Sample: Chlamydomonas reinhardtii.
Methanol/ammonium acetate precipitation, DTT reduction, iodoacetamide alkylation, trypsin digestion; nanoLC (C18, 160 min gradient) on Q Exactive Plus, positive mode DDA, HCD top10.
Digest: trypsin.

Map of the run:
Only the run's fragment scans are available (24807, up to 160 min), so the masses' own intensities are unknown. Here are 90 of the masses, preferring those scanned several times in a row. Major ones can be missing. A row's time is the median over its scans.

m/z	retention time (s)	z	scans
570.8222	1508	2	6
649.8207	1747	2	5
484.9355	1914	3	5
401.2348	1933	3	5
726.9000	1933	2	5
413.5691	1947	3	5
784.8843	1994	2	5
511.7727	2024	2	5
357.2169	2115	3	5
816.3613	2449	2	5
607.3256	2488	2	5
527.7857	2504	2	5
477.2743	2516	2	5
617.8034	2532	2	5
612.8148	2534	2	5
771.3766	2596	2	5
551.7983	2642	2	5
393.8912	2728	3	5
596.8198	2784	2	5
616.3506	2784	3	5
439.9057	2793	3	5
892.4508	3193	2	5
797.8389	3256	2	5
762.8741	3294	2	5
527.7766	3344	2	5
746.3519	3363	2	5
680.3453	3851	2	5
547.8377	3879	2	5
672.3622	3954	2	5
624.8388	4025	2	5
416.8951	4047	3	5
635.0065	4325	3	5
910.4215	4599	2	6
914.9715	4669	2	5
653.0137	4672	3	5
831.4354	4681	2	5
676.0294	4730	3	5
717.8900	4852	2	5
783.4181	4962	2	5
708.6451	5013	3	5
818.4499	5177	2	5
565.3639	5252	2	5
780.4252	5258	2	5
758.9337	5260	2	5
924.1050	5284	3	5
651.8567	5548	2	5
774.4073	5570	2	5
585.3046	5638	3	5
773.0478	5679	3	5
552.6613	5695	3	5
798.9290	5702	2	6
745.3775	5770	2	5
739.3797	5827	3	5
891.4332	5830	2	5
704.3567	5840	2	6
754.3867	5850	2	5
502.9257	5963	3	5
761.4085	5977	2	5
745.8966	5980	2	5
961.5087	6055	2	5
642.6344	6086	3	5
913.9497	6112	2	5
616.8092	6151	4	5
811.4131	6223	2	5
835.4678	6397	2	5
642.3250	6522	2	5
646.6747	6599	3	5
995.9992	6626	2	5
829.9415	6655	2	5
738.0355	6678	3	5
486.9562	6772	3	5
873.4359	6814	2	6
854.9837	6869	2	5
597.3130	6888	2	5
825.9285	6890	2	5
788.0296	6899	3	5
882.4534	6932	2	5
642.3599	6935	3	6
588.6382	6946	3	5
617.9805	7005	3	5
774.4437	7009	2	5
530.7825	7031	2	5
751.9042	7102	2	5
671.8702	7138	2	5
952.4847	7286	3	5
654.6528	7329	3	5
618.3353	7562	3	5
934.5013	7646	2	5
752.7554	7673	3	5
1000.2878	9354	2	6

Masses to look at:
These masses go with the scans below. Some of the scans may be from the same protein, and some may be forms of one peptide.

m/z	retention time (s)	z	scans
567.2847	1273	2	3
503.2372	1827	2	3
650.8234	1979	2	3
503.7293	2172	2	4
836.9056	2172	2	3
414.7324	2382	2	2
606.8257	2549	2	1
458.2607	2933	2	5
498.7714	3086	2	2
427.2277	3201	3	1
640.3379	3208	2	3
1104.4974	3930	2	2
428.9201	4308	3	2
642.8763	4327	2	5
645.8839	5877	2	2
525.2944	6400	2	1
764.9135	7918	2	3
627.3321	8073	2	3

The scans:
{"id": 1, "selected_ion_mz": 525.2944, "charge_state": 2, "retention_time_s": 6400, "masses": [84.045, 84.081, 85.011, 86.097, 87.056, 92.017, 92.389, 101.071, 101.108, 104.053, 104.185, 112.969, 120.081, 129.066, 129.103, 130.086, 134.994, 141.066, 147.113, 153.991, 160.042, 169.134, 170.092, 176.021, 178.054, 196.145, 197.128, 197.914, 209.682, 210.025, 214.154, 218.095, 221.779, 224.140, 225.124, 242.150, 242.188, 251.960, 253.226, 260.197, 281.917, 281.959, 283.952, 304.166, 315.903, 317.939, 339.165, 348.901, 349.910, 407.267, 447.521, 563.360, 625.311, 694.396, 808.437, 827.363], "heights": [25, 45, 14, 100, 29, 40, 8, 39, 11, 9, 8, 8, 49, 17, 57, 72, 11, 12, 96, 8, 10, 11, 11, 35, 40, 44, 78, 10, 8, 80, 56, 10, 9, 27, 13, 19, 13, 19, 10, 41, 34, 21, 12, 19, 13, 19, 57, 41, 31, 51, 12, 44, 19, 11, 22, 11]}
Hits:
  QLNMGVFLK (confident, 99%)
From: 60S ribosomal protein L7 (CHLRE_12g537800v5, A0A2K3D598)
Interpreted peaks: 147.113 [y1], 260.197 [y2], 407.267 [y3], 563.360 [y5], 694.396 [y6], 808.437 [y7], 242.150 [b2], 129.103 [y1-H2O], 130.086 [y1-NH3], 242.188 [y2-H2O], 224.140 [b2-H2O], 225.124 [b2-NH3], 339.165 [b3-NH3], 625.311 [b6-H2O], 101.071 [a1], 214.154 [a2], 304.166 [int(GVF)], 84.045 [immonium Q-NH3], 84.081 [immonium K-NH3], 86.097 [immonium L/I], 87.056 [immonium N], 101.108 [immonium K], 104.053 [immonium M], 120.081 [immonium F]

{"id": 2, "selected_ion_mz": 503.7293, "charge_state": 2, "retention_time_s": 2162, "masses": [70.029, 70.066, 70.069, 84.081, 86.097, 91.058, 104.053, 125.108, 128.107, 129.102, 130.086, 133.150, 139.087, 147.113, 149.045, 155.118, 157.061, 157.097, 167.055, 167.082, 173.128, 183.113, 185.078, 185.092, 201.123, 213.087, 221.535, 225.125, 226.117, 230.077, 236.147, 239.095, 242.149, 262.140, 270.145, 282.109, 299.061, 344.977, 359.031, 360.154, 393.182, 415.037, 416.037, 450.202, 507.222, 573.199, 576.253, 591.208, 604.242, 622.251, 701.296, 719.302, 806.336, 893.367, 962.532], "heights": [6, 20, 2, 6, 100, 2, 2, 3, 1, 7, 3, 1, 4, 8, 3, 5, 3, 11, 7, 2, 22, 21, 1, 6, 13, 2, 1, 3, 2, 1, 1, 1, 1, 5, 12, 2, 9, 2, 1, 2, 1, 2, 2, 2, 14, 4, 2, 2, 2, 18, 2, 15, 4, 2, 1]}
Hits:
  LSSPN(deam)GGMDK (confident, 99%)
From: 60S ribosomal protein L7 (CHLRE_12g537800v5, A0A2K3D598)
Interpreted peaks: 147.113 [y1], 262.140 [y2], 393.182 [y3], 450.202 [y4], 507.222 [y5], 622.251 [y6], 719.302 [y7], 360.154 [y7^2], 806.336 [y8], 893.367 [y9], 201.123 [b2], 129.102 [y1-H2O], 130.086 [y1-NH3], 604.242 [y6-H2O], 701.296 [y7-H2O], 183.113 [b2-H2O], 270.145 [b3-H2O], 173.128 [a2], 157.097 [int(SP-CO)], 167.082 [int(SP-H2O)], 185.092 [int(SP)], 213.087 [int(PN(deam))], 230.077 [int(N(deam)GG)], 573.199 [int(PN(deam)GGMD)], 70.066 [immonium P], 84.081 [immonium K-NH3], 86.097 [immonium L/I], 104.053 [immonium M]

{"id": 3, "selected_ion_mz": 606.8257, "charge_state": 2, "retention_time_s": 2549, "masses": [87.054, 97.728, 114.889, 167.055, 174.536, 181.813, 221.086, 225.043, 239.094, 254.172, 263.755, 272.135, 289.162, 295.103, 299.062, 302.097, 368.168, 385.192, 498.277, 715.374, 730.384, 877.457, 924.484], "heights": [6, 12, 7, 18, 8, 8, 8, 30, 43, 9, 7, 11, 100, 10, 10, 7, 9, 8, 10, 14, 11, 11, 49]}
Hits:
  NNRIPLTDNR (fairly confident, 90%)
From: 60S ribosomal protein L7 (CHLRE_12g537800v5, A0A2K3D598)
Interpreted peaks: 289.162 [y2], 715.374 [y6], 385.192 [b3], 498.277 [b4], 924.484 [b8], 272.135 [y2-NH3], 368.168 [b3-NH3], 87.054 [a1]

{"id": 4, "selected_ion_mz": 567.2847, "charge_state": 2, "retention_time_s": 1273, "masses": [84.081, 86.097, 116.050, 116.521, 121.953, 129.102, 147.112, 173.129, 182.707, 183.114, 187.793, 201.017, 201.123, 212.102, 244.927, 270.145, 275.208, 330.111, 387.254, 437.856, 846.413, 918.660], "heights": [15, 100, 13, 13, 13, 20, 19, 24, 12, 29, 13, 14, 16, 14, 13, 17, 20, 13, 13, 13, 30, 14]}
Relative to scan 2, this peptide measures about 127.11 Da heavier. The peaks in common include that scan's b2 and y1. Moved by the same mass: that scan's y7 to 846.413 (y8 here).
Hits:
  LSSPNGGMDKK (fairly confident, 90%)
From: 60S ribosomal protein L7 (CHLRE_12g537800v5, A0A2K3D598)
Interpreted peaks: 147.112 [y1], 275.208 [y2], 846.413 [y8], 201.123 [b2], 129.102 [y1-H2O], 183.114 [b2-H2O], 270.145 [b3-H2O], 173.129 [a2], 212.102 [int(PN)], 84.081 [immonium K-NH3], 86.097 [immonium L/I]

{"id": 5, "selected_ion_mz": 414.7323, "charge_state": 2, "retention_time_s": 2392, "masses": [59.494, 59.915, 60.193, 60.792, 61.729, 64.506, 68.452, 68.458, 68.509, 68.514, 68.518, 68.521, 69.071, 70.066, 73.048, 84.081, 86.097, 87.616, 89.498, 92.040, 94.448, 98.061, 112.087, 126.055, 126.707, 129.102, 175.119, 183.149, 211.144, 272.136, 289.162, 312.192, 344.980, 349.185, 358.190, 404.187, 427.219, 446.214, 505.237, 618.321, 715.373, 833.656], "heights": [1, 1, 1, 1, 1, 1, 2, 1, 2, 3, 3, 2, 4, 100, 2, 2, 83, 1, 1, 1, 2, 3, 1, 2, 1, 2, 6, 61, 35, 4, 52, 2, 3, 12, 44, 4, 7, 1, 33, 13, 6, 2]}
Hits:
  IPLTDNR (confident, 99%)
From: 60S ribosomal protein L7 (CHLRE_12g537800v5, A0A2K3D598)
Interpreted peaks: 175.119 [y1], 289.162 [y2], 404.187 [y3], 505.237 [y4], 618.321 [y5], 715.373 [y6], 358.190 [y6^2], 211.144 [b2], 272.136 [y2-NH3], 349.185 [y6-H2O^2], 183.149 [a2], 312.192 [int(PLT)], 427.219 [int(PLTD)], 70.066 [immonium P], 86.097 [immonium L/I], 112.087 [immonium R-NH3]

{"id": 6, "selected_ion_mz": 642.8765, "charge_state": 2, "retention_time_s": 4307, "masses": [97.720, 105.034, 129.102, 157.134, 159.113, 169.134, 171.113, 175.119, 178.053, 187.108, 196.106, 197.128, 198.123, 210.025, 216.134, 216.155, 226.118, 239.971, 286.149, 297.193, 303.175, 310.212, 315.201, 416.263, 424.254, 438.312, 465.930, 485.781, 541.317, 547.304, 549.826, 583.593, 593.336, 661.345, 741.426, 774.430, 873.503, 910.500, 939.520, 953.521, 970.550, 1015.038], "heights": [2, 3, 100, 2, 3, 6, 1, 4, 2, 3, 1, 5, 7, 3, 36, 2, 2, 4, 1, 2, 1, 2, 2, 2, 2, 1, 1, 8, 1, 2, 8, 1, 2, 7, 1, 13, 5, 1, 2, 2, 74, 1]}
Hits:
  VSKPVLNMLQR (confident, 99%)
From: 60S ribosomal protein L7 (CHLRE_12g537800v5, A0A2K3D598)
Interpreted peaks: 175.119 [y1], 303.175 [y2], 416.263 [y3], 547.304 [y4], 661.345 [y5], 774.430 [y6], 873.503 [y7], 970.550 [y8], 485.781 [y8^2], 549.826 [y9^2], 593.336 [y10^2], 187.108 [b2], 315.201 [b3], 286.149 [y2-NH3], 953.521 [y8-NH3], 541.317 [y9-NH3^2], 297.193 [b3-H2O], 159.113 [a2], 169.134 [int(PV-CO)], 197.128 [int(PV)], 198.123 [int(SK-H2O)], 216.134 [int(SK)], 310.212 [int(PVL)], 424.254 [int(PVLN)]

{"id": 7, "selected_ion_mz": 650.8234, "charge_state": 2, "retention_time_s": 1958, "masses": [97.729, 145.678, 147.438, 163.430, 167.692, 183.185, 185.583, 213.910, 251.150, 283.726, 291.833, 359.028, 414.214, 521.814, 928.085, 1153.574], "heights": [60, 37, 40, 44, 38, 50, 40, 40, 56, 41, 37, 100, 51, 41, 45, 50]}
Hits:
  LHYVEGGQAGNR (tentative, 60%)
From: 60S ribosomal protein L7 (CHLRE_12g537800v5, A0A2K3D598), if the peptide is right
Interpreted peaks: 251.150 [b2], 414.214 [b3]

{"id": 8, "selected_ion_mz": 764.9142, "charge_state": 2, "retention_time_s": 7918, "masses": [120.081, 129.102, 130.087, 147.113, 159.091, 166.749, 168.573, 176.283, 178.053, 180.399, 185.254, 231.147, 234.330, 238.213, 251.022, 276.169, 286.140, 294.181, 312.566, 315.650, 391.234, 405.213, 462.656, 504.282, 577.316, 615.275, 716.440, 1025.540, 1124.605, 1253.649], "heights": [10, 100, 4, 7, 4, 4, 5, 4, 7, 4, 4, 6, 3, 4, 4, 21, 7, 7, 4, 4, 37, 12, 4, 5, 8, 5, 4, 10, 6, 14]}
Hits:
  FKEVSTFLWPFK (confident, 99%)
From: 60S ribosomal protein L7 (CHLRE_12g537800v5, A0A2K3D598)
Interpreted peaks: 147.113 [y1], 294.181 [y2], 391.234 [y3], 577.316 [y4], 1025.540 [y8], 1124.605 [y9], 1253.649 [y10], 276.169 [b2], 405.213 [b3], 504.282 [b4], 129.102 [y1-H2O], 130.087 [y1-NH3], 120.081 [immonium F], 159.091 [immonium W]

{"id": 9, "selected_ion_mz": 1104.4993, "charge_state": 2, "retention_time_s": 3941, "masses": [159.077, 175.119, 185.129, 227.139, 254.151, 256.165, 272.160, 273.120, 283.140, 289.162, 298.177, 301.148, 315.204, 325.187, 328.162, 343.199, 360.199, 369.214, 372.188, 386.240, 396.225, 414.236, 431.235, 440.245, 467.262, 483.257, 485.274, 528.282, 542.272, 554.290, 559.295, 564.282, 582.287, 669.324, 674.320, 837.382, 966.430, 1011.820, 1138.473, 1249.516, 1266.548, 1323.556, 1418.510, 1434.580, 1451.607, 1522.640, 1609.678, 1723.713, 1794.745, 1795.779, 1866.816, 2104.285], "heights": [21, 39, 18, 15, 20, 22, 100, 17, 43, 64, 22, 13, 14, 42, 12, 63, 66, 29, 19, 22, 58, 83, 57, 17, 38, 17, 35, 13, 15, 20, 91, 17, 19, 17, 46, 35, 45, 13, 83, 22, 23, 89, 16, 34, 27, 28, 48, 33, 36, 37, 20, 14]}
Hits:
  SALAAANSAQGQGDEYDQAANR (confident, 99%)
From: ATP synthase F1 complex delta/epsilon subunit N-terminal domain-containing protein (CHLRE_11g467707v5, A8J9X1)
Interpreted peaks: 175.119 [y1], 289.162 [y2], 360.199 [y3], 431.235 [y4], 559.295 [y5], 674.320 [y6], 837.382 [y7], 966.430 [y8], 1138.473 [y10], 1266.548 [y11], 1323.556 [y12], 1451.607 [y13], 1522.640 [y14], 1609.678 [y15], 1723.713 [y16], 1794.745 [y17], 159.077 [b2], 272.160 [b3], 343.199 [b4], 414.236 [b5], 485.274 [b6], 542.272 [y5-NH3], 1249.516 [y11-NH3], 1434.580 [y13-NH3], 254.151 [b3-H2O], 325.187 [b4-H2O], 396.225 [b5-H2O], 467.262 [b6-H2O], 582.287 [b7-NH3], 669.324 [b8-NH3], 315.204 [a4], 386.240 [a5], 185.129 [int(AL)], 256.165 [int(ALA)], 273.120 [int(ANS)], 328.162 [int(AAAN)]

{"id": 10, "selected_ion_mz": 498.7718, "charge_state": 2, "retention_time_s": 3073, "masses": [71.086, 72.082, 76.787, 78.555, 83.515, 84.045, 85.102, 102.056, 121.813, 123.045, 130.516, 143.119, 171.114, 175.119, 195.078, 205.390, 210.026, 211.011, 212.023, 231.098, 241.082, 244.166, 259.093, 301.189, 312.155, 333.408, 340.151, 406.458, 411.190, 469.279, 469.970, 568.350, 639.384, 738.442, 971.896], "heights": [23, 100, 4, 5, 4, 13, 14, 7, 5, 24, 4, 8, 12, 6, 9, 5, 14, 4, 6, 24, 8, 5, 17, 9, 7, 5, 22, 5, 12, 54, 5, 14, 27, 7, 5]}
Hits:
  EEVAVPAGPK (confident, 99%)
From: ATP synthase F1 complex delta/epsilon subunit N-terminal domain-containing protein (CHLRE_11g467707v5, A8J9X1)
Interpreted peaks: 244.166 [y2], 301.189 [y3], 469.279 [y5], 568.350 [y6], 639.384 [y7], 738.442 [y8], 259.093 [b2], 241.082 [b2-H2O], 340.151 [b3-H2O], 411.190 [b4-H2O], 102.056 [a1], 231.098 [a2], 143.119 [int(VA-CO)], 171.114 [int(VA)], 72.082 [immonium V], 84.045 [immonium E-H2O]

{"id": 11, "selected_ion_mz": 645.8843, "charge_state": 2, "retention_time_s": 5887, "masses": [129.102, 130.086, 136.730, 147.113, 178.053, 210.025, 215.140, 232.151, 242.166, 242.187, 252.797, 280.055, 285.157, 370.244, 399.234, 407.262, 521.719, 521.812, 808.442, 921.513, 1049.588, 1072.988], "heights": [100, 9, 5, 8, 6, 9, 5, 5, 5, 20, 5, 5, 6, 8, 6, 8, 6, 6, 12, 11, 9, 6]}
Compared with scan 1, this peptide measures about 241.18 Da heavier. The peaks in common include that scan's y1, y3 and y7.
Hits:
  LKQLNMGVFLK (confident, 99%)
From: 60S ribosomal protein L7 (CHLRE_12g537800v5, A0A2K3D598)
Interpreted peaks: 147.113 [y1], 407.262 [y3], 808.442 [y7], 921.513 [y8], 1049.588 [y9], 242.187 [b2], 370.244 [b3], 129.102 [y1-H2O], 130.086 [y1-NH3]

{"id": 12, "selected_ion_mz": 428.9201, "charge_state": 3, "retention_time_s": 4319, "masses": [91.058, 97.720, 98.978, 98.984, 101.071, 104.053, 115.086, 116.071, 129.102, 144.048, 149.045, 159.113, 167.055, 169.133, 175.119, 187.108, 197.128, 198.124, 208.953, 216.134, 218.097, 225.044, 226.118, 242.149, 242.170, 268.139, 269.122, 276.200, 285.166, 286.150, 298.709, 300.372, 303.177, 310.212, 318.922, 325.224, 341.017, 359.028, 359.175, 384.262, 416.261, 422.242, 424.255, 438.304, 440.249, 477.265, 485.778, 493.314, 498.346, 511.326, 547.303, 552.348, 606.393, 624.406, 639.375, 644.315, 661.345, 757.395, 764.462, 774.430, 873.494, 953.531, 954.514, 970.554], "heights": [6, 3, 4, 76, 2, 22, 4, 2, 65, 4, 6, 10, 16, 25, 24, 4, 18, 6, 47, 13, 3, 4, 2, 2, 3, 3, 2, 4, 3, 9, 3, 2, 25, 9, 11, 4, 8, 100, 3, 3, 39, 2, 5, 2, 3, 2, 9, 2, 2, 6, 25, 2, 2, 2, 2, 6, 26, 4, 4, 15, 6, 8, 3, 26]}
Same neutral mass as scan 6, in a different charge state and at about the same time. Recurring here: that scan's y2, y3, y4, y5, y6, y7, y8 and y8^2.
Hits:
  VSKPVLNMLQR (confident, 99%)
From: 60S ribosomal protein L7 (CHLRE_12g537800v5, A0A2K3D598)
Interpreted peaks: 175.119 [y1], 303.177 [y2], 416.261 [y3], 547.303 [y4], 661.345 [y5], 774.430 [y6], 873.494 [y7], 970.554 [y8], 485.778 [y8^2], 187.108 [b2], 511.326 [b5], 624.406 [b6], 285.166 [y2-H2O], 286.150 [y2-NH3], 644.315 [y5-NH3], 757.395 [y6-NH3], 953.531 [y8-NH3], 477.265 [y8-NH3^2], 493.314 [b5-H2O], 606.393 [b6-H2O], 159.113 [a2], 310.212 [int(PVL)], 325.224 [int(KPV)], 359.175 [int(LNM)], 424.255 [int(PVLN)], 101.071 [immonium Q], 104.053 [immonium M]

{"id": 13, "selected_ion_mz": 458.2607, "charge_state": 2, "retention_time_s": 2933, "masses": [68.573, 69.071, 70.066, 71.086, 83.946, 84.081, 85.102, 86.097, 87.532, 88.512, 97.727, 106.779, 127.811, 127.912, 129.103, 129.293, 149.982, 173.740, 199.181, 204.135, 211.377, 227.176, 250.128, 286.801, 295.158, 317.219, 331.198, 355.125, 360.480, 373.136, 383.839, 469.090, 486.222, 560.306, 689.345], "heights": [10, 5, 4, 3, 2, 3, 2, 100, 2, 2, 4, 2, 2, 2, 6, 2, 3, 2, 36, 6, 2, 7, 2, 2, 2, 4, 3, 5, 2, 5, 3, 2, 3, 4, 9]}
Hits:
  IIEENLGK (fairly confident, 95%)
From: 60S ribosomal protein L7 (CHLRE_12g537800v5, A0A2K3D598)
Interpreted peaks: 204.135 [y2], 317.219 [y3], 560.306 [y5], 689.345 [y6], 227.176 [b2], 129.103 [y1-H2O], 199.181 [a2], 355.125 [int(EEN-H2O)], 373.136 [int(EEN)], 486.222 [int(IEEN)], 84.081 [immonium K-NH3], 86.097 [immonium L/I]

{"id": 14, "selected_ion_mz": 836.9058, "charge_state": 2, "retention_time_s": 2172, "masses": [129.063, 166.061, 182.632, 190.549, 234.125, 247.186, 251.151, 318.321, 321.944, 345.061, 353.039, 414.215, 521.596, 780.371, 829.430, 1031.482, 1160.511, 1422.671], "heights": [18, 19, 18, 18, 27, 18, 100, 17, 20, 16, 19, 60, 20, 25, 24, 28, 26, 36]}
Hits:
  LHYVEGGQAGNREDK (fairly confident, 90%)
From: 60S ribosomal protein L7 (CHLRE_12g537800v5, A0A2K3D598)
Interpreted peaks: 1031.482 [y10], 1160.511 [y11], 1422.671 [y13], 780.371 [y14^2], 251.151 [b2], 414.215 [b3]

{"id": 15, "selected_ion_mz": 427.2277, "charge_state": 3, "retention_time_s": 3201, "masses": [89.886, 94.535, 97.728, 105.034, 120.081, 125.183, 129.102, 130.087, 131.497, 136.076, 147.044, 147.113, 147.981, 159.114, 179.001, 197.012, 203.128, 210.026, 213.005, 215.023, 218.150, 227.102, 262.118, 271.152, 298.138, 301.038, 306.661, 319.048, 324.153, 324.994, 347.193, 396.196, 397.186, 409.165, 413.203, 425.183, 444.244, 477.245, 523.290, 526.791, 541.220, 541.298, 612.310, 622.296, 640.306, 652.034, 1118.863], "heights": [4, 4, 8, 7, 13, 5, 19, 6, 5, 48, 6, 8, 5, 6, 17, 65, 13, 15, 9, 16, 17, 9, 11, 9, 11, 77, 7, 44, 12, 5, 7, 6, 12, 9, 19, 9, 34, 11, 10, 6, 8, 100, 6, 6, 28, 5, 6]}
Hits:
  SKGGFYVPPEAK (confident, 99%)
From: 60S ribosomal protein L7 (CHLRE_12g537800v5, A0A2K3D598)
Interpreted peaks: 147.113 [y1], 218.150 [y2], 347.193 [y3], 444.244 [y4], 541.298 [y5], 271.152 [y5^2], 477.245 [b5], 640.306 [b6], 129.102 [y1-H2O], 130.087 [y1-NH3], 523.290 [y5-H2O], 622.296 [b6-H2O], 612.310 [a6], 262.118 [int(GGF)], 298.138 [int(PEA)], 324.153 [int(PPE)], 425.183 [int(GGFY)], 120.081 [immonium F], 136.076 [immonium Y]

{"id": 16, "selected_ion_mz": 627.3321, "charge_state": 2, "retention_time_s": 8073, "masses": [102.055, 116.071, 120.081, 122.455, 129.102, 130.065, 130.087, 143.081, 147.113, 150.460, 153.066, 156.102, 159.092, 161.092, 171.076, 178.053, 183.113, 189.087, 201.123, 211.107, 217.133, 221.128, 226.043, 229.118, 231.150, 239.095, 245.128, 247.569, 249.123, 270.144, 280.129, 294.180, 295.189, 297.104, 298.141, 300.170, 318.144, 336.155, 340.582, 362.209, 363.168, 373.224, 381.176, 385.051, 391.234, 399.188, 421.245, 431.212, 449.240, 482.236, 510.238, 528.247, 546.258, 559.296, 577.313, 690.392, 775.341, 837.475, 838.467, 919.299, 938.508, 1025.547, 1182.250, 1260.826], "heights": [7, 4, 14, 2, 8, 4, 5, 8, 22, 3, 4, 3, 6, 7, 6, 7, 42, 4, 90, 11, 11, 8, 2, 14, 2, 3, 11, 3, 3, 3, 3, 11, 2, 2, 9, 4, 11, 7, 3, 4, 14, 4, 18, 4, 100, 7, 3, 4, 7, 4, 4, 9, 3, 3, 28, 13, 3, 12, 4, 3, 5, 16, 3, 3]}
Relative to scan 8, the neutral mass is about 275.16 Da lighter. Shared peaks include that scan's y1, y2, y3, y4 and y8. Moved by the same mass: scan 8's b4 to 229.118 (b2 here).
Hits:
  EVSTFLWPFK (confident, 99%)
From: 60S ribosomal protein L7 (CHLRE_12g537800v5, A0A2K3D598)
Interpreted peaks: 147.113 [y1], 294.180 [y2], 391.234 [y3], 577.313 [y4], 690.392 [y5], 837.475 [y6], 938.508 [y7], 1025.547 [y8], 229.118 [b2], 129.102 [y1-H2O], 130.087 [y1-NH3], 373.224 [y3-H2O], 211.107 [b2-H2O], 298.141 [b3-H2O], 399.188 [b4-H2O], 546.258 [b5-H2O], 102.055 [a1], 201.123 [a2], 161.092 [int(ST-CO)], 171.076 [int(ST-H2O)], 189.087 [int(ST)], 217.133 [int(PF-CO)], 221.128 [int(TF-CO)], 245.128 [int(PF)], 249.123 [int(TF)], 300.170 [int(LW)], 318.144 [int(STF-H2O)], 336.155 [int(STF)], 362.209 [int(TFL)], 449.240 [int(STFL)], 120.081 [immonium F], 159.092 [immonium W]

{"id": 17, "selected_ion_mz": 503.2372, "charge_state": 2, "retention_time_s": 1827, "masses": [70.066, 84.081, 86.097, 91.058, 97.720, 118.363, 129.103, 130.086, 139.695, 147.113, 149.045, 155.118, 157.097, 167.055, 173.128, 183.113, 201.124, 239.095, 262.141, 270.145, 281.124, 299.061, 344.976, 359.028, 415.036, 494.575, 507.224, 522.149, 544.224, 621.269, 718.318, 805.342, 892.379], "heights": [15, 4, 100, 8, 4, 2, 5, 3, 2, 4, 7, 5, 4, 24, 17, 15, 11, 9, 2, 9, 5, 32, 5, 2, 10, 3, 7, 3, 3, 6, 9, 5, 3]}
Relative to scan 2, the neutral mass is about 0.98 Da lighter. The peaks in common include scan 2's b2, y1, y2 and y5. Moved by the same mass: that scan's y6 to 621.269, y7 to 718.318, y8 to 805.342, y9 to 892.379.
Hits:
  LSSPNGGMDK (confident, 99%)
From: 60S ribosomal protein L7 (CHLRE_12g537800v5, A0A2K3D598)
Interpreted peaks: 147.113 [y1], 262.141 [y2], 507.224 [y5], 621.269 [y6], 718.318 [y7], 805.342 [y8], 892.379 [y9], 201.124 [b2], 129.103 [y1-H2O], 130.086 [y1-NH3], 183.113 [b2-H2O], 270.145 [b3-H2O], 173.128 [a2], 70.066 [immonium P], 84.081 [immonium K-NH3], 86.097 [immonium L/I]

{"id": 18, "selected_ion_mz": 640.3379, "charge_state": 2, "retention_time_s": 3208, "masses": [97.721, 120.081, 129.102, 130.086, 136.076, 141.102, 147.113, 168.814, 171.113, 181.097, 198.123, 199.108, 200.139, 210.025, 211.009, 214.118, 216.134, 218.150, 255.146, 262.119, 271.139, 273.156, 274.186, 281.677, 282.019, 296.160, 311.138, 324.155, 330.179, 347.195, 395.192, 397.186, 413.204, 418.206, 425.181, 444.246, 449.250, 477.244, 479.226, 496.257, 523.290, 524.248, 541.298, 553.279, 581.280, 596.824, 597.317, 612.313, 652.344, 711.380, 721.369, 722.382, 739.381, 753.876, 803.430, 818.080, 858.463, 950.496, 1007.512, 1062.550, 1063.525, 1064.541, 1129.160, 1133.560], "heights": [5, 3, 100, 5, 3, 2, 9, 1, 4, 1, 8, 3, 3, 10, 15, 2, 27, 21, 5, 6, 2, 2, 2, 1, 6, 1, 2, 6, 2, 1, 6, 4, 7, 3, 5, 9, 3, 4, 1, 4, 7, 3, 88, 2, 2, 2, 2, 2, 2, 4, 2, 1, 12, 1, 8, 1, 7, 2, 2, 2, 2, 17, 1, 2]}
The same neutral mass as scan 15, in a different charge state and at about the same time. Shared peaks include that scan's b5, y1, y2, y3, y4 and y5.
Hits:
  SKGGFYVPPEAK (confident, 99%)
From: 60S ribosomal protein L7 (CHLRE_12g537800v5, A0A2K3D598)
Interpreted peaks: 147.113 [y1], 218.150 [y2], 347.195 [y3], 444.246 [y4], 541.298 [y5], 803.430 [y7], 950.496 [y8], 1007.512 [y9], 1064.541 [y10], 596.824 [y11^2], 216.134 [b2], 273.156 [b3], 330.179 [b4], 477.244 [b5], 739.381 [b7], 1133.560 [b11], 129.102 [y1-H2O], 130.086 [y1-NH3], 200.139 [y2-H2O], 523.290 [y5-H2O], 198.123 [b2-H2O], 199.108 [b2-NH3], 255.146 [b3-H2O], 721.369 [b7-H2O], 449.250 [a5], 711.380 [a7], 262.119 [int(GGF)], 311.138 [int(FY)], 324.155 [int(PPE)], 395.192 [int(PPEA)], 425.181 [int(GGFY)], 120.081 [immonium F], 136.076 [immonium Y]

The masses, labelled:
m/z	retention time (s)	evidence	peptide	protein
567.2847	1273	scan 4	LSSPNGGMDKK	60S ribosomal protein L7 (A0A2K3D598)
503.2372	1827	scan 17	LSSPNGGMDK	60S ribosomal protein L7 (A0A2K3D598)
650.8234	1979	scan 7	LHYVEGGQAGNR (uncertain)	60S ribosomal protein L7 (A0A2K3D598), if the peptide is right
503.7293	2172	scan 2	LSSPN(deam)GGMDK	60S ribosomal protein L7 (A0A2K3D598)
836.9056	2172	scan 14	LHYVEGGQAGNREDK	60S ribosomal protein L7 (A0A2K3D598)
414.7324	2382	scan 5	IPLTDNR	60S ribosomal protein L7 (A0A2K3D598)
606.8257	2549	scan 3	NNRIPLTDNR	60S ribosomal protein L7 (A0A2K3D598)
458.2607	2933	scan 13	IIEENLGK	60S ribosomal protein L7 (A0A2K3D598)
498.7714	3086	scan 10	EEVAVPAGPK	ATP synthase F1 complex delta/epsilon subunit N-terminal domain-containing protein (A8J9X1)
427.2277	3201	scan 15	SKGGFYVPPEAK	60S ribosomal protein L7 (A0A2K3D598)
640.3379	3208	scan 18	SKGGFYVPPEAK	60S ribosomal protein L7 (A0A2K3D598)
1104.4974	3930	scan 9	SALAAANSAQGQGDEYDQAANR	ATP synthase F1 complex delta/epsilon subunit N-terminal domain-containing protein (A8J9X1)
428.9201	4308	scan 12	VSKPVLNMLQR	60S ribosomal protein L7 (A0A2K3D598)
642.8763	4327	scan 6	VSKPVLNMLQR	60S ribosomal protein L7 (A0A2K3D598)
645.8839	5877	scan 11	LKQLNMGVFLK	60S ribosomal protein L7 (A0A2K3D598)
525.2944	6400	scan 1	QLNMGVFLK	60S ribosomal protein L7 (A0A2K3D598)
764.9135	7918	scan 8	FKEVSTFLWPFK	60S ribosomal protein L7 (A0A2K3D598)
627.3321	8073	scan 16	EVSTFLWPFK	60S ribosomal protein L7 (A0A2K3D598)

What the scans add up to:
- Scans 1, 2, 3, 4, 5, 6, 8, 11, 12, 13, 14, 15, 16, 17 and 18: 12 peptides of 60S ribosomal protein L7 (CHLRE_12g537800v5, A0A2K3D598). These scans cover residues 68-79, 105-126, 155-172, 192-214 and 216-230 of its 239 residues. Scan 7 may belong here too.
- Scans 9 and 10: 2 peptides of ATP synthase F1 complex delta/epsilon subunit N-terminal domain-containing protein (CHLRE_11g467707v5, A8J9X1). These scans cover residues 25-34 and 164-185 of its 202 residues.